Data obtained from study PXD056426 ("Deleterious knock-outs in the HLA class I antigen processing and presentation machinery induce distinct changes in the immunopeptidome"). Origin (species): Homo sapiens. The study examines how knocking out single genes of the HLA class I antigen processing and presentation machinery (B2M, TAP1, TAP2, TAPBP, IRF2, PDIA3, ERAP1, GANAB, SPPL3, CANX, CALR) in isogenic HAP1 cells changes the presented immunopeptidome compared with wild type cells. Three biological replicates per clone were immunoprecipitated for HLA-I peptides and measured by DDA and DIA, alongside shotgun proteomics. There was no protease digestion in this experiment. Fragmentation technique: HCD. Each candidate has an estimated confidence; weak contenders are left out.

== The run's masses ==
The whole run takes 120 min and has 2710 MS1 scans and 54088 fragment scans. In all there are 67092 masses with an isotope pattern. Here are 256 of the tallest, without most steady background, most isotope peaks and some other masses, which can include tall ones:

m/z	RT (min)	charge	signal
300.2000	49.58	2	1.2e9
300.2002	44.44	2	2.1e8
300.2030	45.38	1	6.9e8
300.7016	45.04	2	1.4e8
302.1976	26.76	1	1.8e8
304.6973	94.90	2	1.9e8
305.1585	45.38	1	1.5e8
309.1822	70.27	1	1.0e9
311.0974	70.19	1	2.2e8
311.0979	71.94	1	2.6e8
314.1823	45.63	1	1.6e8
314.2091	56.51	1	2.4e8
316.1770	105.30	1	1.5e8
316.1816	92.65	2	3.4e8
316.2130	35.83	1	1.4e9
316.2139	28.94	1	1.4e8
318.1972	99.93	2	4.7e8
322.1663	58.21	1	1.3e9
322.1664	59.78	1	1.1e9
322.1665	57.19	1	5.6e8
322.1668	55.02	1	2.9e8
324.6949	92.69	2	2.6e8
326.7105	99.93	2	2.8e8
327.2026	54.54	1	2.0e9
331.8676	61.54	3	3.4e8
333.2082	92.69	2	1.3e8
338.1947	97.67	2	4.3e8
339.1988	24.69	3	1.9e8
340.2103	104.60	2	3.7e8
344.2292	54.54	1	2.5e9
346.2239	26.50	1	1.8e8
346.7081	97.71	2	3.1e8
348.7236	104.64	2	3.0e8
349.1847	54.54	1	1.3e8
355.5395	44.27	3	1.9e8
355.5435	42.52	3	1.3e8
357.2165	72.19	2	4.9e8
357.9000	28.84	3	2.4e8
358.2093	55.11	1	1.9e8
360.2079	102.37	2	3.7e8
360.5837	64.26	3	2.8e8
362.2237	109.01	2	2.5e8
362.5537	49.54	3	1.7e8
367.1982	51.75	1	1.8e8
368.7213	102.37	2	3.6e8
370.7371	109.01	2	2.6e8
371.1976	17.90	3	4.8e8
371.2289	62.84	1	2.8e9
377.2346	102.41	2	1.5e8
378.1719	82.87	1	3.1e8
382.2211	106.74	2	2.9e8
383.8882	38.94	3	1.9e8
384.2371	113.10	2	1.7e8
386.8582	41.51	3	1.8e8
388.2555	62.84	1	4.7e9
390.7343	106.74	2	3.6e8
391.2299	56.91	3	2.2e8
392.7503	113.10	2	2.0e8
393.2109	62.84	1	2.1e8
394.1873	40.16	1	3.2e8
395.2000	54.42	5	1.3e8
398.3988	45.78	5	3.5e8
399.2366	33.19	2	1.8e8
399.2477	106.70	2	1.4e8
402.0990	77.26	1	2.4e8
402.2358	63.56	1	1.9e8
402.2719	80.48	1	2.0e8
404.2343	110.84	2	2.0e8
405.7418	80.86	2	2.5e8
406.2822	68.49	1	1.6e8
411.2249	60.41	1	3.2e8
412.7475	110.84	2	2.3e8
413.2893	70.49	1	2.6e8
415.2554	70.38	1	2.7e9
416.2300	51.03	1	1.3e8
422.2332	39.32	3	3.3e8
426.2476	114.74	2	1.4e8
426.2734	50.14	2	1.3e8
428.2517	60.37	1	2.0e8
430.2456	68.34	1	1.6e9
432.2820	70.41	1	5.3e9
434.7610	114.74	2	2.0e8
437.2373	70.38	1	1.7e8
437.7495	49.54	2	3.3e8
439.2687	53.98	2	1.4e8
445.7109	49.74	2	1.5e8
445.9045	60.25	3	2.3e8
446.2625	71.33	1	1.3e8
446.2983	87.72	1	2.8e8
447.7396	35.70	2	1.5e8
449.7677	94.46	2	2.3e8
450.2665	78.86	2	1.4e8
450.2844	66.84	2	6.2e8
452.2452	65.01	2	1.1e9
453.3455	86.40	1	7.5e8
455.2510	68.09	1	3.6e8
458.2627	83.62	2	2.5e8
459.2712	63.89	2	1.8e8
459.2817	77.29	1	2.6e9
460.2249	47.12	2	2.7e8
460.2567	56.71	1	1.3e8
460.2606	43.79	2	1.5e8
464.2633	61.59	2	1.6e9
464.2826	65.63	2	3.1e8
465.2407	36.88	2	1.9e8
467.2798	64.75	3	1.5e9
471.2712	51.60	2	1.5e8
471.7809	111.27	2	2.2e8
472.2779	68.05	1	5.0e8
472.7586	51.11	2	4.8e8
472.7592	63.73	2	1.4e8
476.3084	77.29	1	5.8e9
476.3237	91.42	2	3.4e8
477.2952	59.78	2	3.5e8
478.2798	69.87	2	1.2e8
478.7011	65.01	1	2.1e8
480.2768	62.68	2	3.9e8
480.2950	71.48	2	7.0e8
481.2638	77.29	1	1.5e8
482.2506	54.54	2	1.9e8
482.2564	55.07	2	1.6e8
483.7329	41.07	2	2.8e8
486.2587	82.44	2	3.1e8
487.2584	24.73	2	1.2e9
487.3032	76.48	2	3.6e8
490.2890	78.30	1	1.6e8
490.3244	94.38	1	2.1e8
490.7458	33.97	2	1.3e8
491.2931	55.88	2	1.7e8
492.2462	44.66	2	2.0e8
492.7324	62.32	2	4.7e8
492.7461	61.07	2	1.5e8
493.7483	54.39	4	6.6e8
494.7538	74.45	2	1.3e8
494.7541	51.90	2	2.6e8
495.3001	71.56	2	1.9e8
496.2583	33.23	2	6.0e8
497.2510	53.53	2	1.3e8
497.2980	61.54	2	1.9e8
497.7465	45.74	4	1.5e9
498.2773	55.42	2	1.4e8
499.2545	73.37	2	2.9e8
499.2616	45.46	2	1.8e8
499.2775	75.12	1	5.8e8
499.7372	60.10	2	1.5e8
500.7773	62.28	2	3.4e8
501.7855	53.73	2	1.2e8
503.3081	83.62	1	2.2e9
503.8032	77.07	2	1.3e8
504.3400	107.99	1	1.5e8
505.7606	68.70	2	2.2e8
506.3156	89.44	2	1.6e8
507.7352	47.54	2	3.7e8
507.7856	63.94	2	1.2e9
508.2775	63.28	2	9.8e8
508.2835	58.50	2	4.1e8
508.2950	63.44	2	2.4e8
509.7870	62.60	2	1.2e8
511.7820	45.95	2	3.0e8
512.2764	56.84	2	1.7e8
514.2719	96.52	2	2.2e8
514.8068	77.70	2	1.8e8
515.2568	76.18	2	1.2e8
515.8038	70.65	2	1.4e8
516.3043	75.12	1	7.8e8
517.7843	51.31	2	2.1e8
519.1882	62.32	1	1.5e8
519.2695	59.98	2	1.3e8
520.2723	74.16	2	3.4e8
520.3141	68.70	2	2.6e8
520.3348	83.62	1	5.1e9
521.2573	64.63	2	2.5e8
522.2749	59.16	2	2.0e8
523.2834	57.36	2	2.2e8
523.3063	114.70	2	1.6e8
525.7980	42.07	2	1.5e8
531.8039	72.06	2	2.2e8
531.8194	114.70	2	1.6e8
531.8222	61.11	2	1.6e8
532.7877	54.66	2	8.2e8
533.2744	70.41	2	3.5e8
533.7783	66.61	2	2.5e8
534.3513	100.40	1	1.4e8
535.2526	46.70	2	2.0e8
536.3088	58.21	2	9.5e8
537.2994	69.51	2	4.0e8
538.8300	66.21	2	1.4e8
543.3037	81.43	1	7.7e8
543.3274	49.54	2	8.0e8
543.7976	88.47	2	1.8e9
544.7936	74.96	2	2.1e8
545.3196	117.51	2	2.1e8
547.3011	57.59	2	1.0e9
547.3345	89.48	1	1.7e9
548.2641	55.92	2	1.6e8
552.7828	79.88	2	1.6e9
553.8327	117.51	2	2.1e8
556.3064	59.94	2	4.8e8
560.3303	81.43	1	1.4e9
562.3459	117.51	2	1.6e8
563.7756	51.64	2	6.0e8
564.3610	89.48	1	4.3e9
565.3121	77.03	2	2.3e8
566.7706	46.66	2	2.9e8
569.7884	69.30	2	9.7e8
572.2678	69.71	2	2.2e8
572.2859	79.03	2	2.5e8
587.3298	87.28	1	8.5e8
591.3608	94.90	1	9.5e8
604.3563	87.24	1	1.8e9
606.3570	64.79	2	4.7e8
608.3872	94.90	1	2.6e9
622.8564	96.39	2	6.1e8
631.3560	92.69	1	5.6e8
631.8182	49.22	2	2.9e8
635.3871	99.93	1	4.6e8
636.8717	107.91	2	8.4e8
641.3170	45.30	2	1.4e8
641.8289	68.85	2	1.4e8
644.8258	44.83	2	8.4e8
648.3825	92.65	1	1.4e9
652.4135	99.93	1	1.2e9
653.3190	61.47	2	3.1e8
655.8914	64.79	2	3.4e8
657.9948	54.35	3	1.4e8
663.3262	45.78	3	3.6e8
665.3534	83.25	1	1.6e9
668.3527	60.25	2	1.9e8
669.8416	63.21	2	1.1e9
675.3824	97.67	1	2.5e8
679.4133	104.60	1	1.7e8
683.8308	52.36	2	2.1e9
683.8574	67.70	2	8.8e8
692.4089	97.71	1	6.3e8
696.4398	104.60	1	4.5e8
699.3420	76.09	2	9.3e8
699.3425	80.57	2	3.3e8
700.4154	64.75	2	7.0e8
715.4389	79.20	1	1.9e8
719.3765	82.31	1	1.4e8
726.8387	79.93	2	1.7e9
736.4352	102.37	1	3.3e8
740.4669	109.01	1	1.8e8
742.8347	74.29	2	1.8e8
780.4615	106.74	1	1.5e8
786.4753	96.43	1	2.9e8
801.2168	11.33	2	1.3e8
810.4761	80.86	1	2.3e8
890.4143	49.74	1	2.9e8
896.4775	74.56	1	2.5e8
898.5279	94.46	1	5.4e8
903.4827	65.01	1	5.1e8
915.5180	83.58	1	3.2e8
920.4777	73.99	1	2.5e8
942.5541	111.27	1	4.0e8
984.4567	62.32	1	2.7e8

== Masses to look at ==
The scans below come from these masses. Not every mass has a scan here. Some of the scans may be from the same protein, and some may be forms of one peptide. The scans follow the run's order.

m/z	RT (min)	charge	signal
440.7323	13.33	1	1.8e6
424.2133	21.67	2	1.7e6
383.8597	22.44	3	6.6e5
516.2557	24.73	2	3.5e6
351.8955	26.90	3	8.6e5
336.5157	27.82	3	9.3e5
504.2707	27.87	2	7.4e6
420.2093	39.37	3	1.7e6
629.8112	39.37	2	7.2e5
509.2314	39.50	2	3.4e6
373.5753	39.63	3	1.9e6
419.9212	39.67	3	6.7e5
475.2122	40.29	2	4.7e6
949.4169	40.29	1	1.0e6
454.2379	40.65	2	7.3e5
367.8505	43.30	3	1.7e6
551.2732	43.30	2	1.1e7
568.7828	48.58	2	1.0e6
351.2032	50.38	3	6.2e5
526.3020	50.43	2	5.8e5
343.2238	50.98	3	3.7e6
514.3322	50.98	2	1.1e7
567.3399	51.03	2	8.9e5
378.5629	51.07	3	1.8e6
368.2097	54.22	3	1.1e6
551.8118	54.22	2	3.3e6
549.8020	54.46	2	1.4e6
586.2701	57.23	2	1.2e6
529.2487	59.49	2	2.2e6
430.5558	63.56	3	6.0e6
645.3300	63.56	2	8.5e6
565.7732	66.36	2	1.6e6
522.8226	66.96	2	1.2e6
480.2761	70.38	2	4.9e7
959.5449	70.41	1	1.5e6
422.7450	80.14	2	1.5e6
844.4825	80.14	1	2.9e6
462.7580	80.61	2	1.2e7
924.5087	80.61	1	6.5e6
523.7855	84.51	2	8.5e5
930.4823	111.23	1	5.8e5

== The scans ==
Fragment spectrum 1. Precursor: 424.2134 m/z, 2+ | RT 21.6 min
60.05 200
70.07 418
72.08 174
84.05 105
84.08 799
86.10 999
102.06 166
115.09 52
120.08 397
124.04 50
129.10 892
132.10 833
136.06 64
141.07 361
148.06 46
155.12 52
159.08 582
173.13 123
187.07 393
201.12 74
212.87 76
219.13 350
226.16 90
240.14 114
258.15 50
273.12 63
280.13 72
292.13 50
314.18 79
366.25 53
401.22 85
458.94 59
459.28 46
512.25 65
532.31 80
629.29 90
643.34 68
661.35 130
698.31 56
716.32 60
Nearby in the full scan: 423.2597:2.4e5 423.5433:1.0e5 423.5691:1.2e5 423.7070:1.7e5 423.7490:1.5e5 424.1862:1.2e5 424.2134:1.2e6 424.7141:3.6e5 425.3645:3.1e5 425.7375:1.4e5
Explained peaks: 60.05 [imm. S], 84.05 [imm. E-H2O], 84.08 [imm. K-NH3], 86.10 [imm. L/I], 102.06 [imm. E], 132.10 [y1], 159.08 [a2], 187.07 [b2], 201.12 [y2-H2O], 219.13 [y2], 258.15 [y6-NH3++], 273.12 [internal GGAS], 314.18 [internal KGGA], 532.31 [y6], 629.29 [b7], 643.34 [y7-H2O], 661.35 [y7], 698.31 [b8-H2O], 716.32 [b8]
Candidates:
* GEEKGGASL (99%)
Protein: Neural cell adhesion molecule L1 (L1CAM, P32004)

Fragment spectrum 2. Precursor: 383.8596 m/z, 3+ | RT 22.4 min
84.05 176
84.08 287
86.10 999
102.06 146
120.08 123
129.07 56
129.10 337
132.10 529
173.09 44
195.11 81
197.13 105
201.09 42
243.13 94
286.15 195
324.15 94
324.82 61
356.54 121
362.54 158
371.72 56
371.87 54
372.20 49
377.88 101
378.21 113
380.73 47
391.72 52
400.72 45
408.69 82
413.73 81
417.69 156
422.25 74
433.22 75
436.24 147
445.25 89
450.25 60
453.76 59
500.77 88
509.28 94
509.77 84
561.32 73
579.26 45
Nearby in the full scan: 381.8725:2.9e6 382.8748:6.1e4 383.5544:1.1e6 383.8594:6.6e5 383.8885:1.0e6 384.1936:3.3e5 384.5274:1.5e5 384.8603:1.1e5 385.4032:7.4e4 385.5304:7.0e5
Explained peaks: 84.05 [imm. E-H2O], 84.08 [imm. K-NH3], 86.10 [imm. L/I], 102.06 [imm. E], 132.10 [y1], 286.15 [b2], 408.69 [b7-H2O++], 417.69 [b7++]
Candidates:
* REM[Oxidation]EKGSPSL (90%)
Protein: TBC1 domain family member 14 (TBC1D14, Q9P2M4)

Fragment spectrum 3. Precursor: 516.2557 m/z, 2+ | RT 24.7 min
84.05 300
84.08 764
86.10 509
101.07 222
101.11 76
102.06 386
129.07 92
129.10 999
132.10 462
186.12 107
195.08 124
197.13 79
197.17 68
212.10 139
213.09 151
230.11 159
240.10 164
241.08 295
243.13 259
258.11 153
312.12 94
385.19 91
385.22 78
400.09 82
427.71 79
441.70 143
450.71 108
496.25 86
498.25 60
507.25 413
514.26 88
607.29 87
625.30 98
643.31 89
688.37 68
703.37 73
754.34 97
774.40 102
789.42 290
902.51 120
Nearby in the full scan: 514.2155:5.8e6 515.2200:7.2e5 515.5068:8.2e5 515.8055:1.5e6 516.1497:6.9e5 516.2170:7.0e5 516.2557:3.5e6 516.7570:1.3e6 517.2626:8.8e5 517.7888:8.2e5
Explained peaks: 84.05 [imm. E-H2O], 84.08 [imm. K-NH3], 86.10 [imm. L/I], 101.07 [a1], 101.11 [imm. K], 102.06 [imm. E], 129.07 [internal AG], 132.10 [y1], 186.12 [internal GK], 230.11 [a2], 240.10 [b2-H2O], 241.08 [b2-NH3], 243.13 [y2-H2O], 258.11 [b2], 312.12 [b3-NH3], 385.22 [internal AGKQ], 441.70 [b8-H2O++], 450.71 [b8++], 496.25 [b5-H2O], 507.25 [p-H2O++], 514.26 [b5], 625.30 [b6-NH3], 703.37 [y6], 754.34 [b7-NH3], 774.40 [y7]
Candidates:
* QEAGKQEEL (98%)
Protein: Protein ECT2 (ECT2, Q9H8V3)

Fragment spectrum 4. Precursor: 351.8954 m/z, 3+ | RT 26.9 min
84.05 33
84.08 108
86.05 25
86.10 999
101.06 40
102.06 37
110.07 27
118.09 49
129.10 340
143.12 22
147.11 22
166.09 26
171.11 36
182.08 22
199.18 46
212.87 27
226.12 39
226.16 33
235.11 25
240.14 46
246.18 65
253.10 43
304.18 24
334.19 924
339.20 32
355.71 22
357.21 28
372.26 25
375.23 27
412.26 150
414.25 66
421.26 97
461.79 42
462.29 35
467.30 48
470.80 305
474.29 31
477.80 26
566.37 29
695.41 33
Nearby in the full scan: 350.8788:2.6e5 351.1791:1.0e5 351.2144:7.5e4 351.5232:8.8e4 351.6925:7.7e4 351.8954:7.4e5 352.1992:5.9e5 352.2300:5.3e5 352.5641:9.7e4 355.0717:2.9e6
Explained peaks: none made
Candidates: no reliable match

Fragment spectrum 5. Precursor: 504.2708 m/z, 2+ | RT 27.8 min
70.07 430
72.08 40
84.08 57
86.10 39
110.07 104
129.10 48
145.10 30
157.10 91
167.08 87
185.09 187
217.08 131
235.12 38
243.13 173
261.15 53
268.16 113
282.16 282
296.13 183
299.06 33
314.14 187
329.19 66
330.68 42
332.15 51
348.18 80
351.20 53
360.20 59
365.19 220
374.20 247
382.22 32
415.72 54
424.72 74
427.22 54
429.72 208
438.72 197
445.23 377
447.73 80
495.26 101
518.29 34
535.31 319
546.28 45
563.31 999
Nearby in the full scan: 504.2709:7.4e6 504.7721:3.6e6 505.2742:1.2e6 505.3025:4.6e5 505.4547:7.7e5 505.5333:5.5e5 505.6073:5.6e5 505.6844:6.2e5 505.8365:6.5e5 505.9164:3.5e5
Explained peaks: 70.07 [imm. P], 86.10 [imm. L/I], 110.07 [imm. H], 157.10 [internal PS-CO], 167.08 [internal PS-H2O], 185.09 [internal PS], 217.08 [internal SE], 235.12 [internal PH], 243.13 [y2-H2O], 261.15 [y2], 282.16 [b5++], 296.13 [internal PSE-H2O], 314.14 [internal PSE], 329.19 [b3], 330.68 [b6++], 348.18 [y3], 365.19 [b7-H2O++], 374.20 [b7++], 427.22 [y4-H2O], 429.72 [b8-H2O++], 438.72 [b8++], 445.23 [y4], 495.26 [p-H2O++], 535.31 [a5], 546.28 [b5-NH3], 563.31 [b5]
Candidates:
* RATPHPSEL (99%)
Protein: Protein scribble homolog (SCRIB, Q14160)

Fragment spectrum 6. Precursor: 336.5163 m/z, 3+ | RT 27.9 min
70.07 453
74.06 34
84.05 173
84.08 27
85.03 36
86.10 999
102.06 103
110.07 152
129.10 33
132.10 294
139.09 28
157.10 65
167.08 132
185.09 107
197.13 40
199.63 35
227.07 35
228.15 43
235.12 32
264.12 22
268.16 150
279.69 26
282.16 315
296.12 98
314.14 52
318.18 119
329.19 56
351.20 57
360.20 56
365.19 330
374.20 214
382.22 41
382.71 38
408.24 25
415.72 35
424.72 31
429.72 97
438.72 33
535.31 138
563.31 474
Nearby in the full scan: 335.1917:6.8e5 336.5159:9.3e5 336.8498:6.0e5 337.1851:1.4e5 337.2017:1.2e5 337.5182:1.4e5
The same neutral mass as scan 5, in a different charge state and at about the same time. The peaks in common include scan 5's b3, b5, b5++, b7++ and b8++.
Explained peaks: 70.07 [imm. P], 74.06 [imm. T], 84.05 [imm. E-H2O], 86.10 [imm. L/I], 102.06 [imm. E], 110.07 [imm. H], 132.10 [y1], 157.10 [internal PS-CO], 167.08 [internal PS-H2O], 185.09 [internal PS], 228.15 [b2], 235.12 [internal PH], 282.16 [b5++], 296.12 [internal PSE-H2O], 314.14 [internal PSE], 329.19 [b3], 365.19 [b7-H2O++], 374.20 [b7++], 408.24 [b4-H2O], 429.72 [b8-H2O++], 438.72 [b8++], 535.31 [a5], 563.31 [b5]
Candidates:
* RATPHPSEL (99%)
Protein: Protein scribble homolog (SCRIB, Q14160)

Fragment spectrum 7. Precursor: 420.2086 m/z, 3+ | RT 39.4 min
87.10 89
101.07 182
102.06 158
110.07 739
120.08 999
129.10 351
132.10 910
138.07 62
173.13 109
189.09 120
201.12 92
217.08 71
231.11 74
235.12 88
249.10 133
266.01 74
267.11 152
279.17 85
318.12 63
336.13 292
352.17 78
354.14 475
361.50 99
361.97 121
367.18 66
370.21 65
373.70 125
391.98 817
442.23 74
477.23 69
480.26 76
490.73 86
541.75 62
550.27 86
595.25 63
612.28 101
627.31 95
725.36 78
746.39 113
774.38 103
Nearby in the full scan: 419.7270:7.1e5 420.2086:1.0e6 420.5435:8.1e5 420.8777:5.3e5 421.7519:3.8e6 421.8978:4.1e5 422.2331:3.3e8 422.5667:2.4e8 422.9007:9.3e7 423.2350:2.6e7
Explained peaks: 101.07 [imm. Q], 102.06 [imm. E], 110.07 [imm. H], 120.08 [imm. F], 132.10 [y1], 189.09 [a2], 217.08 [b2], 235.12 [internal HP], 249.10 [internal EH-H2O], 267.11 [internal EH], 279.17 [y2], 336.13 [b3-H2O], 354.14 [b3], 370.21 [internal PGSK], 490.73 [b9++], 595.25 [b6], 627.31 [internal PGSKQE]
Candidates:
* SEHPGSKQEFL (99%)
Protein: G2/M phase-specific E3 ubiquitin-protein ligase (G2E3, Q7L622)

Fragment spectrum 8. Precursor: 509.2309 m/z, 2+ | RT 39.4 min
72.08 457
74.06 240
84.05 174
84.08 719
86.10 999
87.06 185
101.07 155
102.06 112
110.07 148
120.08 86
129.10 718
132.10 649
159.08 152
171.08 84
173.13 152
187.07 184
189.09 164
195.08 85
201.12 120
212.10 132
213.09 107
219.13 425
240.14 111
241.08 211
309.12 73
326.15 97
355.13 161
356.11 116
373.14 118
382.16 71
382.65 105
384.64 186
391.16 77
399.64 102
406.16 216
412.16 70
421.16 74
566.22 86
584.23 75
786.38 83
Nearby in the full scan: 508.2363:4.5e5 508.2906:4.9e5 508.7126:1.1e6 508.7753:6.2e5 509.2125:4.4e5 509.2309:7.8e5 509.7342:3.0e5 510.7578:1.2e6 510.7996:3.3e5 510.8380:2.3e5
Explained peaks: 74.06 [imm. T], 84.05 [imm. E-H2O], 86.10 [imm. L/I], 87.06 [imm. N], 101.07 [a1], 102.06 [imm. E], 132.10 [y1], 201.12 [y2-H2O], 219.13 [y2], 241.08 [b2-NH3], 326.15 [internal PNN], 355.13 [b3-H2O], 356.11 [b3-NH3], 373.14 [b3], 566.22 [b5-H2O], 584.23 [b5]
Candidates:
* QEDPNNTSL (99%)
Protein: Nipped-B-like protein (NIPBL, Q6KC79)

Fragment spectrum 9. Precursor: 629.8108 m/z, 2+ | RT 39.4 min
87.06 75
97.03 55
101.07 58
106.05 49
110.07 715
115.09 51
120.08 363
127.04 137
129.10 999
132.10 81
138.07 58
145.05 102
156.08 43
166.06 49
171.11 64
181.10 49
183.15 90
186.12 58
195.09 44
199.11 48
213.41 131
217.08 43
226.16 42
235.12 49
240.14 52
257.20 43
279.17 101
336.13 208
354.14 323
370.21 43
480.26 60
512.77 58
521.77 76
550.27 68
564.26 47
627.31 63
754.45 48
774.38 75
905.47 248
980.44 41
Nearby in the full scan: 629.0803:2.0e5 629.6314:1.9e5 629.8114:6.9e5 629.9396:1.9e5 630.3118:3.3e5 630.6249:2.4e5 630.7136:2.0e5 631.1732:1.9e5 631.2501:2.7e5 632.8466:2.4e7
The same neutral mass as scan 7, at another charge and at about the same time. Shared peaks include scan 7's b2, b3, y1 and y2.
Explained peaks: 101.07 [imm. Q], 110.07 [imm. H], 120.08 [imm. F], 132.10 [y1], 217.08 [b2], 235.12 [internal HP], 279.17 [y2], 336.13 [b3-H2O], 354.14 [b3], 370.21 [internal PGSK], 512.77 [y9-H2O++], 521.77 [y9++], 564.26 [b10++], 627.31 [internal PGSKQE], 905.47 [y8], 980.44 [b9]
Candidates:
* SEHPGSKQEFL (90%)
Protein: G2/M phase-specific E3 ubiquitin-protein ligase (G2E3, Q7L622)

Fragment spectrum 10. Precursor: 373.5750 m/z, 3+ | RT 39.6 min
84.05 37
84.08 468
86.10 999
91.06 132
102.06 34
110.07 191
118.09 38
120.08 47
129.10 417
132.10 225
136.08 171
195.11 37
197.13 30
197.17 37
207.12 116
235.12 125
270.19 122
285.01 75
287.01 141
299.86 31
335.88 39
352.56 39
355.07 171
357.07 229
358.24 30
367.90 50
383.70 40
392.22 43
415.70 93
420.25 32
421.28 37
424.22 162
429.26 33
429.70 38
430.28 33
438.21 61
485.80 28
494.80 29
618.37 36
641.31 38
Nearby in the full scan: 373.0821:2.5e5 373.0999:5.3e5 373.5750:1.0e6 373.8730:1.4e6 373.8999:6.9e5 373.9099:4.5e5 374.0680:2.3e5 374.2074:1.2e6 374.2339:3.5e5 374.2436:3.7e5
Explained peaks: 84.05 [imm. Q-NH3], 84.08 [imm. K-NH3], 86.10 [imm. L/I], 132.10 [y1], 136.08 [imm. Y], 270.19 [b2], 367.90 [p-NH3+++], 421.28 [b7-H2O++], 430.28 [b7++], 485.80 [b8-NH3++], 618.37 [b5]
Candidates:
* RLYGKKIQL (95%)
Protein: Apoptosis-stimulating of p53 protein 1 (PPP1R13B, Q96KQ4)

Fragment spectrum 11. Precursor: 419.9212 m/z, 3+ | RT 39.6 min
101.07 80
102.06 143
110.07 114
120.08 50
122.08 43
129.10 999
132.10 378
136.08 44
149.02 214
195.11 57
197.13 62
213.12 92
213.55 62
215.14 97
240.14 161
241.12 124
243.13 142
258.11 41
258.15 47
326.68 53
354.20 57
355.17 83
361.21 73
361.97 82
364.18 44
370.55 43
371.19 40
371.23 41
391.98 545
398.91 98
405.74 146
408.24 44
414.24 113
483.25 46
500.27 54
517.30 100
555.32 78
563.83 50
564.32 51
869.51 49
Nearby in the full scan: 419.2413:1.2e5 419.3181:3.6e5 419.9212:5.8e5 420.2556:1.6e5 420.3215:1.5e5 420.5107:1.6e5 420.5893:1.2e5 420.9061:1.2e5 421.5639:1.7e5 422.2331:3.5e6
Explained peaks: 101.07 [imm. Q], 102.06 [imm. E], 132.10 [y1], 240.14 [b2-H2O], 241.12 [b2-NH3], 243.13 [y2-H2O], 258.15 [b2], 354.20 [b3-NH3], 371.19 [y3-H2O], 371.23 [b3], 414.24 [p-NH3+++], 483.25 [b4-NH3], 500.27 [b4], 517.30 [y4], 555.32 [b9-NH3++], 563.83 [b9++], 869.51 [y7-H2O]
Candidates:
* KELEKIKQEL (99%)
Protein: Protein PRRC2B (PRRC2B, Q5JSZ5)

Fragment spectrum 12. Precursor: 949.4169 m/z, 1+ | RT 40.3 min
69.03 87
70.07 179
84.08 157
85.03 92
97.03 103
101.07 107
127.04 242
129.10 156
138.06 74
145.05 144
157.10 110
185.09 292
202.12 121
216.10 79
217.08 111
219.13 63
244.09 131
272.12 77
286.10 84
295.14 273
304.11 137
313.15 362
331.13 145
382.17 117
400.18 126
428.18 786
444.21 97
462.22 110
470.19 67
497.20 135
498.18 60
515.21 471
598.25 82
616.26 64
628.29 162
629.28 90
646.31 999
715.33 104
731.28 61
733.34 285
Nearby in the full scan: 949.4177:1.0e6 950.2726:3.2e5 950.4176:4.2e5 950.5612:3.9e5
Explained peaks: 70.07 [imm. P], 101.07 [imm. Q], 217.08 [b2], 219.13 [y2], 272.12 [internal SPS], 295.14 [internal PSQ-H2O], 304.11 [b3], 313.15 [internal PSQ], 331.13 [internal SQD], 400.18 [internal SPSQ], 428.18 [internal PSQD], 444.21 [y4-H2O], 462.22 [y4], 470.19 [b5-H2O], 515.21 [internal PSQDS], 598.25 [b6-H2O], 616.26 [b6], 628.29 [y6-H2O], 629.28 [y6-NH3], 646.31 [y6], 715.33 [y7-H2O], 731.28 [b7], 733.34 [y7]
Candidates:
* SESPSQDSL (99%)
Protein: Kanadaptin (SLC4A1AP, Q9BWU0)

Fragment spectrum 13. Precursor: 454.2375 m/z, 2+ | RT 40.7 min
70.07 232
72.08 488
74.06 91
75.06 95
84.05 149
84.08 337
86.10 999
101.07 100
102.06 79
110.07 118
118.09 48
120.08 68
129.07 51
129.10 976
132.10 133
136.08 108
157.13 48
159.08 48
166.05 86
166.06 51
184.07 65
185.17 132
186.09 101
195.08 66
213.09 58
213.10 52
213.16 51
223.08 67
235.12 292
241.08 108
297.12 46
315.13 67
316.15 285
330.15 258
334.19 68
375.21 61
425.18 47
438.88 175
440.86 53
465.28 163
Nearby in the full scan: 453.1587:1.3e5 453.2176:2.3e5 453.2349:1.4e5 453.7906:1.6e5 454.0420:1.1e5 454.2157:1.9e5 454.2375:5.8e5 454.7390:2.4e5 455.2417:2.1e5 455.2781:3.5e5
Explained peaks: 70.07 [imm. P], 72.08 [imm. V], 84.05 [imm. E-H2O], 86.10 [imm. L/I], 101.07 [a1], 102.06 [imm. E], 110.07 [imm. H], 132.10 [y1], 186.09 [internal GQ], 213.16 [y2-H2O], 235.12 [internal PH], 241.08 [b2-NH3], 297.12 [b3-H2O], 315.13 [b3], 330.15 [b6-H2O++], 334.19 [internal PHV], 425.18 [b4-H2O], 465.28 [y4]
Candidates:
* QEGQPHVL (90%)
Protein: Repressor of RNA polymerase III transcription MAF1 homolog (MAF1, Q9H063)

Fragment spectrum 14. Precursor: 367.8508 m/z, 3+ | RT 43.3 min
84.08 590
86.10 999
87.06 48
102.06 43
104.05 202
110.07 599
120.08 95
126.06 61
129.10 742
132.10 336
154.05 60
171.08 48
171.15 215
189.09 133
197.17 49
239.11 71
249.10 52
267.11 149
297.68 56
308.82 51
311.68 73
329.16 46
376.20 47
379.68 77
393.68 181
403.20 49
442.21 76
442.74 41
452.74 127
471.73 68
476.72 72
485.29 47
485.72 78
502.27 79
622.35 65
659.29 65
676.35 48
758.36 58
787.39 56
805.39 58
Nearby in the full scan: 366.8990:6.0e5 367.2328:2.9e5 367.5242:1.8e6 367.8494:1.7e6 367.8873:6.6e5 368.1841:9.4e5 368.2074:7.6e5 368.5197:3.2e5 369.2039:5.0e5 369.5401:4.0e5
Explained peaks: 86.10 [imm. L/I], 102.06 [imm. E], 110.07 [imm. H], 120.08 [imm. F], 132.10 [y1], 239.11 [a2], 249.10 [b2-H2O], 267.11 [b2], 329.16 [b5++], 393.68 [b6++], 442.21 [b7++], 476.72 [b8-H2O++], 485.72 [b8++]
Candidates:
* HEFSREPSL (99%)
Protein: Repressor of RNA polymerase III transcription MAF1 homolog (MAF1, Q9H063)

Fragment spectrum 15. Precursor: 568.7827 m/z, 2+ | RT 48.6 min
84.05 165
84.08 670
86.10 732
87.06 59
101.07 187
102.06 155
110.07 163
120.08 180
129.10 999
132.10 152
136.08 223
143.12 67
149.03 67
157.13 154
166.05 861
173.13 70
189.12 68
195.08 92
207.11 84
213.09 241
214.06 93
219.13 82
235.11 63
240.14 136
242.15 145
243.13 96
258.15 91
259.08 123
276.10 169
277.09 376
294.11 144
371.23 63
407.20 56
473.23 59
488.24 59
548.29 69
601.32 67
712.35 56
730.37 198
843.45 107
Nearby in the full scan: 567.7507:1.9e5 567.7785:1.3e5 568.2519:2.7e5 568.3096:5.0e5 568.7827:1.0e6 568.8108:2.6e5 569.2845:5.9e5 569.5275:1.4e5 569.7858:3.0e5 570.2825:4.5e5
Explained peaks: 84.05 [imm. E-H2O], 84.08 [imm. K-NH3], 86.10 [imm. L/I], 101.07 [imm. Q], 102.06 [imm. E], 166.05 [y1], 240.14 [b2-H2O], 258.15 [b2], 276.10 [y2-H2O], 277.09 [y2-NH3], 294.11 [y2], 407.20 [y3], 473.23 [internal ETEL], 488.24 [b4], 601.32 [b5], 712.35 [b6-H2O], 730.37 [b6], 843.45 [b7]
Candidates:
* KETELELQM[Oxidation] (99%)
Protein: WD repeat-containing protein 75 (WDR75, Q8IWA0)

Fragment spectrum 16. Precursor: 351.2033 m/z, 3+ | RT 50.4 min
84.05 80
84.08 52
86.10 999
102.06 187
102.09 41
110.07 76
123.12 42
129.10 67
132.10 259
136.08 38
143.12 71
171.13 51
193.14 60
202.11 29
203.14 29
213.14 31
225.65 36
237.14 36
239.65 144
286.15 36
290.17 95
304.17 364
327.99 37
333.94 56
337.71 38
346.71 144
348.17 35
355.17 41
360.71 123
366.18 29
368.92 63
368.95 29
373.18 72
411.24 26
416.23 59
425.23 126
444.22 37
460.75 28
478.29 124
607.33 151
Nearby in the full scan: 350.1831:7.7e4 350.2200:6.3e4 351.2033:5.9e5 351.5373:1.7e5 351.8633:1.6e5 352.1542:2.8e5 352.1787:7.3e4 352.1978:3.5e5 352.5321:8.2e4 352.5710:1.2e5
Explained peaks: 84.05 [imm. E-H2O], 86.10 [imm. L/I], 102.06 [imm. E], 110.07 [imm. H], 132.10 [y1], 203.14 [y2], 239.65 [b4++], 304.17 [b5++], 360.71 [b6++], 416.23 [b7-H2O++], 425.23 [b7++], 460.75 [b8++], 478.29 [b4], 607.33 [b5]
Candidates:
* RLAHEIEAL (99%)
Protein: Nardilysin (NRDC, O43847)

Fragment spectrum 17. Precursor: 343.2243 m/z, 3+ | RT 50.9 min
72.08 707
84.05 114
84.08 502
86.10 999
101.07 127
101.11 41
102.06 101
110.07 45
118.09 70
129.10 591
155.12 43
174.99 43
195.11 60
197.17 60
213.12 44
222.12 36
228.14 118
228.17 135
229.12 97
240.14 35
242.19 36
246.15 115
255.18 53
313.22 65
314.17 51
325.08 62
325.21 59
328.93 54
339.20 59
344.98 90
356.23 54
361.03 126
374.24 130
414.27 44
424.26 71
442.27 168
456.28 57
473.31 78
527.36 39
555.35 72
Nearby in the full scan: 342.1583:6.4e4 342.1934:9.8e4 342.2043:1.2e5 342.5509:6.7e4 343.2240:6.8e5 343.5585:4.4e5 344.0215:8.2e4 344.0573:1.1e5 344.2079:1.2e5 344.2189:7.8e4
Explained peaks: 72.08 [imm. V], 84.05 [imm. E-H2O], 84.08 [imm. K-NH3], 86.10 [imm. L/I], 101.07 [imm. Q], 101.11 [a1], 102.06 [imm. E], 118.09 [y1], 213.12 [b4-NH3++], 228.14 [y2-H2O], 228.17 [internal VK], 229.12 [y2-NH3], 242.19 [b2], 246.15 [y2], 313.22 [b3], 314.17 [internal LAE], 356.23 [y3-H2O], 374.24 [y3], 414.27 [a4], 424.26 [b4-H2O], 442.27 [b4], 456.28 [y4-NH3], 473.31 [y4], 527.36 [a5], 555.35 [b5]
Candidates:
* KLAEIVKQV (99%)
Protein: MAP kinase-activated protein kinase 5 (MAPKAPK5, Q8IW41)

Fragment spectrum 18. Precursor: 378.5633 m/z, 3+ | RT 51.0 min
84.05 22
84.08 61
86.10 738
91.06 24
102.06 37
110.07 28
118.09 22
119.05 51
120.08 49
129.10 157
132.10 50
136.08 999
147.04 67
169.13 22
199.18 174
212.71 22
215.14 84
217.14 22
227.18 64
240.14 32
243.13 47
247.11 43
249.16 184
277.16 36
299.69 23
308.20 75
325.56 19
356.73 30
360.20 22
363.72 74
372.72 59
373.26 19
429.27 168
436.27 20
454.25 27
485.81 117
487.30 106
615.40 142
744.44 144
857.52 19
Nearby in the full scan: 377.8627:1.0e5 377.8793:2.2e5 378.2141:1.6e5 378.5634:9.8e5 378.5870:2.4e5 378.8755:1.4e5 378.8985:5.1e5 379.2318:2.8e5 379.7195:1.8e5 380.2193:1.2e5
Explained peaks: 84.05 [imm. E-H2O], 84.08 [imm. K-NH3], 86.10 [imm. L/I], 102.06 [imm. E], 118.09 [y1], 136.08 [imm. Y], 199.18 [internal LL-CO], 215.14 [internal LE-CO], 227.18 [internal LL], 243.13 [internal LE], 249.16 [a2], 277.16 [b2], 299.69 [y5-NH3++], 308.20 [y5++], 363.72 [y6-H2O++], 372.72 [y6++], 373.26 [y3], 429.27 [y7++], 485.81 [y8++], 487.30 [y4], 615.40 [y5], 744.44 [y6], 857.52 [y7]
Candidates:
* YLLEKNRVV (99%)
Protein: Unconventional myosin-X (MYO10, Q9HD67)

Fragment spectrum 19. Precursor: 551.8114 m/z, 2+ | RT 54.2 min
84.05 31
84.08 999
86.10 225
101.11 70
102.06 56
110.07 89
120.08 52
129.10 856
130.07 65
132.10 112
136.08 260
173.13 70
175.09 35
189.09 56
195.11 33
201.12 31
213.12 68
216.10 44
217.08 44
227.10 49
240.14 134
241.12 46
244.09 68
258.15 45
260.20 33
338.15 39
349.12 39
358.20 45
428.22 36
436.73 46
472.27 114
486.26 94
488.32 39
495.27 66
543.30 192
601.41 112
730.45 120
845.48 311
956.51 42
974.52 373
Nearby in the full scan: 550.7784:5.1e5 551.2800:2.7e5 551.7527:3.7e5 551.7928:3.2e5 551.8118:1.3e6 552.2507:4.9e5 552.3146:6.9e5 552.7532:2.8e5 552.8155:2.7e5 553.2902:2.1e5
Explained peaks: 84.05 [imm. E-H2O], 84.08 [imm. K-NH3], 86.10 [imm. L/I], 101.11 [a1], 102.06 [imm. E], 132.10 [y1], 240.14 [b2-H2O], 241.12 [b2-NH3], 258.15 [b2], 428.22 [b7-NH3++], 436.73 [b7++], 486.26 [b8++], 488.32 [y4], 543.30 [p-NH3++], 601.41 [y5], 730.45 [y6], 845.48 [y7], 956.51 [y8-H2O], 974.52 [y8]
Candidates:
* KEDELRTVL (99%)
Protein: NAD kinase 2, mitochondrial (NADK2, Q4G0N4)

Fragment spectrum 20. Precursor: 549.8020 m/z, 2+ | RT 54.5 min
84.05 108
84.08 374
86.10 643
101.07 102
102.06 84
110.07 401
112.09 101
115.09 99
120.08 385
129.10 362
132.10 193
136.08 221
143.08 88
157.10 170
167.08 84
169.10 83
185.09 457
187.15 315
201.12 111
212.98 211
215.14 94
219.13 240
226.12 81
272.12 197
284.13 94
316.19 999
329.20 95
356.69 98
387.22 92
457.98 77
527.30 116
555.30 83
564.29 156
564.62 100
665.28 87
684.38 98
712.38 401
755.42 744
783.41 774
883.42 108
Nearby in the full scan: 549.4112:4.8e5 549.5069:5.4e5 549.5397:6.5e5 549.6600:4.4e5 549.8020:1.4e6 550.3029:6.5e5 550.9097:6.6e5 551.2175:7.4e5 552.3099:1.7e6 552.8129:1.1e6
Explained peaks: 84.05 [imm. E-H2O], 86.10 [imm. L/I], 101.07 [imm. Q], 102.06 [imm. E], 112.09 [imm. R-NH3], 132.10 [y1], 201.12 [y2-H2O], 219.13 [y2], 316.19 [y3], 356.69 [b7++], 387.22 [y4], 527.30 [b5], 684.38 [a7], 712.38 [b7], 755.42 [a8], 783.41 [b8]
Candidates:
* RELGAGQAPSL (99%)
Protein: Cytochrome P450 2S1 (CYP2S1, Q96SQ9)

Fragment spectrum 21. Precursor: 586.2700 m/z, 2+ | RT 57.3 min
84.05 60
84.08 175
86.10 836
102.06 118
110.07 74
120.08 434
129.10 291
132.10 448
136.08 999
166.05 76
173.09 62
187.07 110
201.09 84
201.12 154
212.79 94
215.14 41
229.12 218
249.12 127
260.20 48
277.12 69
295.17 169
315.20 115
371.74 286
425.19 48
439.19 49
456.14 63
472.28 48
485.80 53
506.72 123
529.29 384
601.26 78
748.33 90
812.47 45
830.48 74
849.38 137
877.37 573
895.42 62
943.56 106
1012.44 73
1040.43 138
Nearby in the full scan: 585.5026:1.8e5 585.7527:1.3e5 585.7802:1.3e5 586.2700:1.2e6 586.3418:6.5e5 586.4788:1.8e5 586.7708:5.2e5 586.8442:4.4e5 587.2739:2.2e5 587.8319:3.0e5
Explained peaks: 84.05 [imm. E-H2O], 86.10 [imm. L/I], 102.06 [imm. E], 120.08 [imm. F], 132.10 [y1], 136.08 [imm. Y], 187.07 [internal GE], 249.12 [a2], 277.12 [b2], 295.17 [y2], 439.19 [b7++], 748.33 [b6], 849.38 [a7], 877.37 [b7], 895.42 [y7], 1012.44 [a8], 1040.43 [b8]
Candidates:
* FEERGEEYL (99%)
Protein: Protein PRRC2B (PRRC2B, Q5JSZ5)

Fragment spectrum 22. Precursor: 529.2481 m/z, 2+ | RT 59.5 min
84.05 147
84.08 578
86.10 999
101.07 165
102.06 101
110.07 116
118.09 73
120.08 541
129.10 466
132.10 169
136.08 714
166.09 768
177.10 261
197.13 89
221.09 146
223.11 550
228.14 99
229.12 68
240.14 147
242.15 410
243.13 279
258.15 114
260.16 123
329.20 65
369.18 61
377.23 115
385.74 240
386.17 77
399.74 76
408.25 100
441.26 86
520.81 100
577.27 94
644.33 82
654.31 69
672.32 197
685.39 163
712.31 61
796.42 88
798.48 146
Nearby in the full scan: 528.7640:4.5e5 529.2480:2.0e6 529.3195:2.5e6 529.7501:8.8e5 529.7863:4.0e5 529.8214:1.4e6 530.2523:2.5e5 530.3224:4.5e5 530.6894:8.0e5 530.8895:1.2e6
Explained peaks: 84.05 [imm. E-H2O], 84.08 [imm. K-NH3], 102.06 [imm. E], 120.08 [imm. F], 136.08 [imm. Y], 166.09 [y1], 223.11 [y2], 240.14 [b2-H2O], 258.15 [b2], 369.18 [b3-H2O], 386.17 [y3], 644.33 [a6], 654.31 [b6-H2O], 672.32 [b6]
Candidates:
* KEEEGVYGF (90%)
* GVTEGLDYGF (10%)
Protein: G2/M phase-specific E3 ubiquitin-protein ligase (G2E3, Q7L622)

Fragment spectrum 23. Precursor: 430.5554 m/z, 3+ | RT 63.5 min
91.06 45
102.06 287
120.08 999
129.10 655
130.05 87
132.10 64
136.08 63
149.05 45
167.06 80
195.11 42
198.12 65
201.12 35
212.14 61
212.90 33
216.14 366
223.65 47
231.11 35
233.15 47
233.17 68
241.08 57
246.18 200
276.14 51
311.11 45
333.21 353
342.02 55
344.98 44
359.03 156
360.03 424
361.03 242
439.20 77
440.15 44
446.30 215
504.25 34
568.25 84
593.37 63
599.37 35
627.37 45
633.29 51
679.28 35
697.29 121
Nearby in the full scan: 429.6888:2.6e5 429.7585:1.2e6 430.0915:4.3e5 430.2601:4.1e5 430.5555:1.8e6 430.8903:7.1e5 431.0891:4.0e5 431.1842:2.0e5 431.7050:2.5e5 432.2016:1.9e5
Explained peaks: 102.06 [imm. E], 120.08 [imm. F], 136.08 [imm. Y], 198.12 [internal SK-H2O], 201.12 [internal LS], 212.14 [b2-CH4SO], 216.14 [internal SK], 223.65 [y4++], 246.18 [y2], 276.14 [b2], 311.11 [internal M[Oxidation]Y], 333.21 [y3], 439.20 [b3], 440.15 [internal M[Oxidation]YE], 446.30 [y4], 504.25 [b4-CH4SO], 568.25 [b4], 593.37 [y5], 633.29 [b5-CH4SO], 679.28 [b5-H2O], 697.29 [b5]
Candidates:
* KM[Oxidation]YEEFLSKV (99%)
Protein: cAMP-dependent protein kinase type I-alpha regulatory subunit (PRKAR1A, P10644) (or a close relative)

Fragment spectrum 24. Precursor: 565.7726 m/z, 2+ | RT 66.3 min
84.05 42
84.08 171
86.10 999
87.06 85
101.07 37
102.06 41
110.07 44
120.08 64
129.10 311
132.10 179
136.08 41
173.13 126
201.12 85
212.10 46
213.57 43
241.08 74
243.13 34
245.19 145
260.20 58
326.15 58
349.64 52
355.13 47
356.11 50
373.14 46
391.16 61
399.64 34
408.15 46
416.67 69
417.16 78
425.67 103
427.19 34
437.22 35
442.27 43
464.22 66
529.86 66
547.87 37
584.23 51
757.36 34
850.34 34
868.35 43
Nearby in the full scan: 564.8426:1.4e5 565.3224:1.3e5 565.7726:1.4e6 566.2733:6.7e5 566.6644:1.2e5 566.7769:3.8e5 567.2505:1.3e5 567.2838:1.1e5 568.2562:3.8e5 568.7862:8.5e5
Compared with scan 8, this peptide measures about 113.08 Da heavier. Shared peaks include scan 8's b3, b5 and y1.
Explained peaks: 84.05 [imm. E-H2O], 86.10 [imm. L/I], 87.06 [imm. N], 101.07 [a1], 102.06 [imm. E], 132.10 [y1], 173.13 [internal SL-CO], 201.12 [internal SL], 212.10 [internal PN], 241.08 [b2-NH3], 245.19 [y2], 326.15 [internal PNN], 355.13 [b3-H2O], 356.11 [b3-NH3], 373.14 [b3], 427.19 [internal PNNT], 584.23 [b5], 868.35 [b8-H2O]
Candidates:
* QEDPNNTSLL (90%)
Protein: Nipped-B-like protein (NIPBL, Q6KC79)

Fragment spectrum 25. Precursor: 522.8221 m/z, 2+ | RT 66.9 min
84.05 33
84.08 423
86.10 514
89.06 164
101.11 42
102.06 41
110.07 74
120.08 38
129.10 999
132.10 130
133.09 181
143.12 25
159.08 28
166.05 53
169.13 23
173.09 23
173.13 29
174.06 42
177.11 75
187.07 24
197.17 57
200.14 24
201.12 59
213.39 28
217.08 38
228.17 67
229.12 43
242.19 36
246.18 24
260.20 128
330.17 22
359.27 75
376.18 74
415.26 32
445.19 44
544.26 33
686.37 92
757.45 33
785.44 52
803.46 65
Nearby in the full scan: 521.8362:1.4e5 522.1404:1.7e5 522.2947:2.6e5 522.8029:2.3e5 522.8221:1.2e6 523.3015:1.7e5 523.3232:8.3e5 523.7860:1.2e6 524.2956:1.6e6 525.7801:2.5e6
Explained peaks: 84.05 [imm. E-H2O], 84.08 [imm. K-NH3], 86.10 [imm. L/I], 101.11 [a1], 102.06 [imm. E], 129.10 [y1-H2O], 242.19 [b2], 260.20 [y2], 330.17 [internal VTE], 359.27 [y3], 445.19 [internal VTED], 686.37 [b6], 757.45 [a7], 785.44 [b7], 803.46 [y7]
Candidates:
* KLVTEDVLK (85%)
Protein: Protein zyg-11 homolog A (ZYG11A, Q6WRX3)

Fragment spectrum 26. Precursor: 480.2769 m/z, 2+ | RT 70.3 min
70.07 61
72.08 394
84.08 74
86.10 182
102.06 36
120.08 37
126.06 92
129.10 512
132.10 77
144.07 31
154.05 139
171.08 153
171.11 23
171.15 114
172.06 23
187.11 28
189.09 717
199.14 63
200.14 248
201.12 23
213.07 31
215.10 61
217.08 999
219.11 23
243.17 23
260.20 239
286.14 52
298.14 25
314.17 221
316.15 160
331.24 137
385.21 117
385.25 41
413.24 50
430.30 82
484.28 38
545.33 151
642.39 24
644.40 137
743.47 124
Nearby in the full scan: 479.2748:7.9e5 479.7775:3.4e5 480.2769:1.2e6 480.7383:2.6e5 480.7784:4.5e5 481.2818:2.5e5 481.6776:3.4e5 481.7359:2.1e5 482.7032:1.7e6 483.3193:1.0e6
Explained peaks: 72.08 [imm. V], 84.08 [imm. K-NH3], 86.10 [imm. L/I], 102.06 [imm. E], 132.10 [y1], 171.11 [internal VA], 171.15 [internal VV-CO], 187.11 [internal VD-CO], 189.09 [a2], 199.14 [internal VV], 200.14 [internal AK], 215.10 [internal VD], 217.08 [b2], 243.17 [y2-NH3], 260.20 [y2], 286.14 [internal DVA], 298.14 [b3-H2O], 314.17 [internal VVD], 316.15 [b3], 331.24 [y3], 385.21 [internal VDVA], 413.24 [internal VVDV], 430.30 [y4], 545.33 [y5], 644.40 [y6], 743.47 [y7]
Candidates:
* SEVVDVAKL (99%)
Protein: Unconventional myosin-X (MYO10, Q9HD67)

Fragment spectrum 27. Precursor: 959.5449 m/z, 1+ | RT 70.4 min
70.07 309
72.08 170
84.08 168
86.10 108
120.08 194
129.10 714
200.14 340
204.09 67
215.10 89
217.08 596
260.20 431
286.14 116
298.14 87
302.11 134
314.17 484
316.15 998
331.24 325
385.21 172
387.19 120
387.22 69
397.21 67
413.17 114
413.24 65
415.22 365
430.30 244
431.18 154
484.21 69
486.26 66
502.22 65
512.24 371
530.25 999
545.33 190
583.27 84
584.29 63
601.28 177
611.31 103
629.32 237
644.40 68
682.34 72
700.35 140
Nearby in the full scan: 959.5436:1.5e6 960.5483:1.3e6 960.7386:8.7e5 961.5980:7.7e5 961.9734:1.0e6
The same neutral mass as scan 26, in a different charge state and at about the same time. Shared peaks include that scan's b2, b3, y2, y3, y4, y5 and y6.
Explained peaks: 72.08 [imm. V], 84.08 [imm. K-NH3], 86.10 [imm. L/I], 200.14 [internal AK], 215.10 [internal VD], 217.08 [b2], 260.20 [y2], 286.14 [internal DVA], 314.17 [internal VVD], 316.15 [b3], 331.24 [y3], 385.21 [internal VDVA], 387.22 [a4], 397.21 [b4-H2O], 413.24 [internal VVDV], 415.22 [b4], 430.30 [y4], 512.24 [b5-H2O], 530.25 [b5], 545.33 [y5], 611.31 [b6-H2O], 629.32 [b6], 644.40 [y6], 682.34 [b7-H2O], 700.35 [b7]
Candidates:
* SEVVDVAKL (99%)
Protein: Unconventional myosin-X (MYO10, Q9HD67)

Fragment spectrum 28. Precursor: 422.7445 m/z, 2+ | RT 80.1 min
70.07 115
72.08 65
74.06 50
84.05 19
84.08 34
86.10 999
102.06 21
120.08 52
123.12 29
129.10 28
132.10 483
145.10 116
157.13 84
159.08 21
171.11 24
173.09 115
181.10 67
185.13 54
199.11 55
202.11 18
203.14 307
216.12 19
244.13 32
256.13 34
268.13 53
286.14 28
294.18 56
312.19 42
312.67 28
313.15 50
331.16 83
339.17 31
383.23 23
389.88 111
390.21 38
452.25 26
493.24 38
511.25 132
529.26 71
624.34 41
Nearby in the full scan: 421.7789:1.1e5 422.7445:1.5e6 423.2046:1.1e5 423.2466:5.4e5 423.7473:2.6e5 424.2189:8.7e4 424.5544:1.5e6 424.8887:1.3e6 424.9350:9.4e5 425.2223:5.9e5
Explained peaks: 70.07 [imm. P], 74.06 [a1], 86.10 [imm. L/I], 132.10 [y1], 145.10 [a2], 159.08 [internal AS], 171.11 [internal PT-CO], 173.09 [b2], 181.10 [internal PT-H2O], 185.13 [y2-H2O], 199.11 [internal PT], 203.14 [y2], 244.13 [b3], 256.13 [internal ASP], 268.13 [internal SPT-H2O], 286.14 [internal SPT], 294.18 [internal PTI-H2O], 312.19 [internal PTI], 313.15 [b4-H2O], 331.16 [b4], 383.23 [internal PTIA], 511.25 [b6-H2O], 529.26 [b6], 624.34 [b7-H2O]
Candidates:
* TAASPTIAL (99%)
Protein: Protein scribble homolog (SCRIB, Q14160)

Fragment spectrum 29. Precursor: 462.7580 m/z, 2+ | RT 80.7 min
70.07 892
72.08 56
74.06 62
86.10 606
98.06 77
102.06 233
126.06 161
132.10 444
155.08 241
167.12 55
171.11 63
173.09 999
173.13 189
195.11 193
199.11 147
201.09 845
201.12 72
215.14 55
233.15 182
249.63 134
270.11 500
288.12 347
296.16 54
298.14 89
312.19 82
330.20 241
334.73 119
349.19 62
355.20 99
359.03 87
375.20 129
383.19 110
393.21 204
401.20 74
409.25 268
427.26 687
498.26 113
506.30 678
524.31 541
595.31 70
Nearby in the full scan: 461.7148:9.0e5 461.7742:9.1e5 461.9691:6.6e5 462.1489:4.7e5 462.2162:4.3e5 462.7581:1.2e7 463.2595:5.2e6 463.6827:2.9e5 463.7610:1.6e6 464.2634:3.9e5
Explained peaks: 70.07 [imm. P], 74.06 [imm. T], 86.10 [imm. L/I], 102.06 [imm. E], 132.10 [y1], 167.12 [internal PP-CO], 171.11 [internal PT-CO], 173.09 [a2], 173.13 [internal SL-CO], 195.11 [internal PP], 199.11 [internal PT], 201.09 [b2], 201.12 [internal SL], 215.14 [y2-H2O], 233.15 [y2], 270.11 [b3-H2O], 288.12 [b3], 296.16 [internal PPT], 312.19 [y3-H2O], 330.20 [y3], 383.19 [b4-H2O], 393.21 [internal PPPT], 401.20 [b4], 409.25 [y4-H2O], 427.26 [y4], 498.26 [b5], 506.30 [y5-H2O], 524.31 [y5], 595.31 [b6]
Candidates:
* AESLPPPTL (99%)
Protein: Peroxisomal biogenesis factor 39 (PEX39, Q5I0X4)

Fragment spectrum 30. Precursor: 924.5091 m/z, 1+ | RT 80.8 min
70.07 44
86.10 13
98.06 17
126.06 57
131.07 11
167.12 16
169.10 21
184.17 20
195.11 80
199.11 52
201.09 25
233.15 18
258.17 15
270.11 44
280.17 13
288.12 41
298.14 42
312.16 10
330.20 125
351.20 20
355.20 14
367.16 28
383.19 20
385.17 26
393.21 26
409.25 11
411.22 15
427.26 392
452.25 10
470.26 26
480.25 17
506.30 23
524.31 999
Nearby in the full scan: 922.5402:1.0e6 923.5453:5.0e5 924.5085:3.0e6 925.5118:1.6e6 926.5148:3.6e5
The same neutral mass as scan 29, in a different charge state and at about the same time. Recurring here: that scan's b2, b3, y2, y3, y4 and y5.
Explained peaks: 70.07 [imm. P], 86.10 [imm. L/I], 167.12 [internal PP-CO], 195.11 [internal PP], 199.11 [internal PT], 201.09 [b2], 233.15 [y2], 288.12 [b3], 330.20 [y3], 383.19 [b4-H2O], 393.21 [internal PPPT], 409.25 [y4-H2O], 427.26 [y4], 480.25 [b5-H2O], 506.30 [y5-H2O], 524.31 [y5]
Candidates:
* AESLPPPTL (99%)
Protein: Peroxisomal biogenesis factor 39 (PEX39, Q5I0X4)

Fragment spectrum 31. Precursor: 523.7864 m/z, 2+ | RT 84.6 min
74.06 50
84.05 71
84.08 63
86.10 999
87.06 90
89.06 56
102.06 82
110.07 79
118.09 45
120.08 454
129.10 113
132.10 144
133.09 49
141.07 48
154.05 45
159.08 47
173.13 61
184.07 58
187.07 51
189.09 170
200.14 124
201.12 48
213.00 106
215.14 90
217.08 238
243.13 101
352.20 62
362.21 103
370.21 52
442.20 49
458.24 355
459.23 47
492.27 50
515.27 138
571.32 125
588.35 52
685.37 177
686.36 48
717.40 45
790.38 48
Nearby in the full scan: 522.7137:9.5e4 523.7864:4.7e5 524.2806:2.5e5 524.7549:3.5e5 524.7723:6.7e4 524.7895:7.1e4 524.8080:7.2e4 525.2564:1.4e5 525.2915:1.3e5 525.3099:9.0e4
Explained peaks: 74.06 [imm. T], 84.05 [imm. E-H2O], 86.10 [imm. L/I], 102.06 [imm. E], 110.07 [imm. H], 120.08 [imm. F], 132.10 [y1], 173.13 [internal TV-CO], 189.09 [a2], 201.12 [internal TV], 215.14 [y2-H2O], 217.08 [b2], 243.13 [internal EL], 352.20 [y3-H2O], 362.21 [internal LFT], 370.21 [y3], 458.24 [b8++], 459.23 [b4-H2O], 515.27 [p-NH3++], 717.40 [y6]
Candidates:
* SELFTVHTL (90%)
Protein: G2/M phase-specific E3 ubiquitin-protein ligase (G2E3, Q7L622)

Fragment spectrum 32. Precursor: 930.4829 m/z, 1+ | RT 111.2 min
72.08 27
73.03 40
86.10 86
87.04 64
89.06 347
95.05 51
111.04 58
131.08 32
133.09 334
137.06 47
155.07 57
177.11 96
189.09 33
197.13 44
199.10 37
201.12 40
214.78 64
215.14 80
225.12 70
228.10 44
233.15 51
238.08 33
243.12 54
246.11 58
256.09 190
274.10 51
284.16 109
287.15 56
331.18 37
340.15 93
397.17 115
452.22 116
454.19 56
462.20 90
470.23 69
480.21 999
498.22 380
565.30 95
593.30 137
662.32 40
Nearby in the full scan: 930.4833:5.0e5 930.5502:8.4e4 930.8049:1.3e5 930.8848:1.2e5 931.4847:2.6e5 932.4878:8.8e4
Explained peaks: 86.10 [imm. L/I], 189.09 [internal ST], 197.13 [a2], 201.12 [internal LS], 215.14 [y2-H2O], 225.12 [b2], 233.15 [y2], 256.09 [internal DGT-H2O], 274.10 [internal DGT], 340.15 [b3], 397.17 [b4], 470.23 [a5], 480.21 [b5-H2O], 498.22 [b5], 593.30 [b6-H2O]
Candidates:
* [Gln->pyro-Glu]-QIDGTLSTI (99%)
Protein: Charged multivesicular body protein 4b (CHMP4B, Q9H444) (or a close relative)

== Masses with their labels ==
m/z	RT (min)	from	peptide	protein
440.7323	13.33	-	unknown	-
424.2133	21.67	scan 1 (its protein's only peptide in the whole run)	GEEKGGASL	L1CAM (rests on one peptide)
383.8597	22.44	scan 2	REM[Oxidation]EKGSPSL	TBC1D14
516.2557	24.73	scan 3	QEAGKQEEL	ECT2
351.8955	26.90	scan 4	unknown	-
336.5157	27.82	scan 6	RATPHPSEL	SCRIB
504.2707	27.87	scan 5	RATPHPSEL	SCRIB
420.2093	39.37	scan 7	SEHPGSKQEFL	G2E3
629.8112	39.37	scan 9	SEHPGSKQEFL	G2E3
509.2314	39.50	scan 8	QEDPNNTSL	NIPBL
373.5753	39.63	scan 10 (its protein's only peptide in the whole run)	RLYGKKIQL	PPP1R13B (rests on one peptide)
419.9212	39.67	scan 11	KELEKIKQEL	PRRC2B
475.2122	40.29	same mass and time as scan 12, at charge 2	SESPSQDSL	SLC4A1AP
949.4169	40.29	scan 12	SESPSQDSL	SLC4A1AP
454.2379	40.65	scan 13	QEGQPHVL	MAF1
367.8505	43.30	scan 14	HEFSREPSL	MAF1
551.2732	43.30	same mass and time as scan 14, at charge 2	HEFSREPSL	MAF1
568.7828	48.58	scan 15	KETELELQM[Oxidation]	WDR75
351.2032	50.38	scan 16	RLAHEIEAL	NRDC
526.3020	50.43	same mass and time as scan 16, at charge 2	RLAHEIEAL	NRDC
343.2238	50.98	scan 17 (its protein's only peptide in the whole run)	KLAEIVKQV	MAPKAPK5 (rests on one peptide)
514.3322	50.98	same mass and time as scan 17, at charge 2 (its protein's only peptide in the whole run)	KLAEIVKQV	MAPKAPK5 (rests on one peptide)
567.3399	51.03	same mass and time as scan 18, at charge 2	YLLEKNRVV	MYO10
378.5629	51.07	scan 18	YLLEKNRVV	MYO10
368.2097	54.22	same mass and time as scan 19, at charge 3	KEDELRTVL	NADK2
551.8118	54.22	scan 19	KEDELRTVL	NADK2
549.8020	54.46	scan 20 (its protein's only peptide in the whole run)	RELGAGQAPSL	CYP2S1 (rests on one peptide)
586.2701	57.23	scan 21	FEERGEEYL	PRRC2B
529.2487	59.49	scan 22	KEEEGVYGF	G2E3
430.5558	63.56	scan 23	KM[Oxidation]YEEFLSKV	PRKAR1A (or a close relative)
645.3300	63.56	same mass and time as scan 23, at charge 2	KM[Oxidation]YEEFLSKV	PRKAR1A (or a close relative)
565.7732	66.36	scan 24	QEDPNNTSLL	NIPBL
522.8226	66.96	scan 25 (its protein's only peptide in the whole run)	KLVTEDVLK	ZYG11A (rests on one peptide)
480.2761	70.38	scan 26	SEVVDVAKL	MYO10
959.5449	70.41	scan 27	SEVVDVAKL	MYO10
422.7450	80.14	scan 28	TAASPTIAL	SCRIB
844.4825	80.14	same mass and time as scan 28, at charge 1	TAASPTIAL	SCRIB
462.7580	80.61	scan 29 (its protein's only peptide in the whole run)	AESLPPPTL	PEX39 (rests on one peptide)
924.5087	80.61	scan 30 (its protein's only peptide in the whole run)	AESLPPPTL	PEX39 (rests on one peptide)
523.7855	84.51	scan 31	SELFTVHTL	G2E3
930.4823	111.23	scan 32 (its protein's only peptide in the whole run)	[Gln->pyro-Glu]-QIDGTLSTI	CHMP4B (or a close relative) (rests on one peptide)

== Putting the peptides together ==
- Scans 5, 6 and 28: 2 peptides of Protein scribble homolog (SCRIB, Q14160). These scans cover residues 473-481 and 936-944 of its 1655 residues.
- Scans 7, 9, 22 and 31: 3 peptides of G2/M phase-specific E3 ubiquitin-protein ligase (G2E3, Q7L622). These scans cover residues 56-64, 403-413 and 596-604 of its 706 residues.
- Scans 8 and 24: 2 peptides of Nipped-B-like protein (NIPBL, Q6KC79). These scans cover residues 2125-2134 of its 2804 residues.
- Scans 11 and 21: 2 peptides of Protein PRRC2B (PRRC2B, Q5JSZ5). These scans cover residues 797-805 and 957-966 of its 2229 residues.
- Scans 13 and 14: 2 peptides of Repressor of RNA polymerase III transcription MAF1 homolog (MAF1, Q9H063). These scans cover residues 49-56 and 116-124 of its 256 residues.
- Scans 18, 26 and 27: 2 peptides of Unconventional myosin-X (MYO10, Q9HD67). These scans cover residues 243-251 and 2024-2032 of its 2058 residues.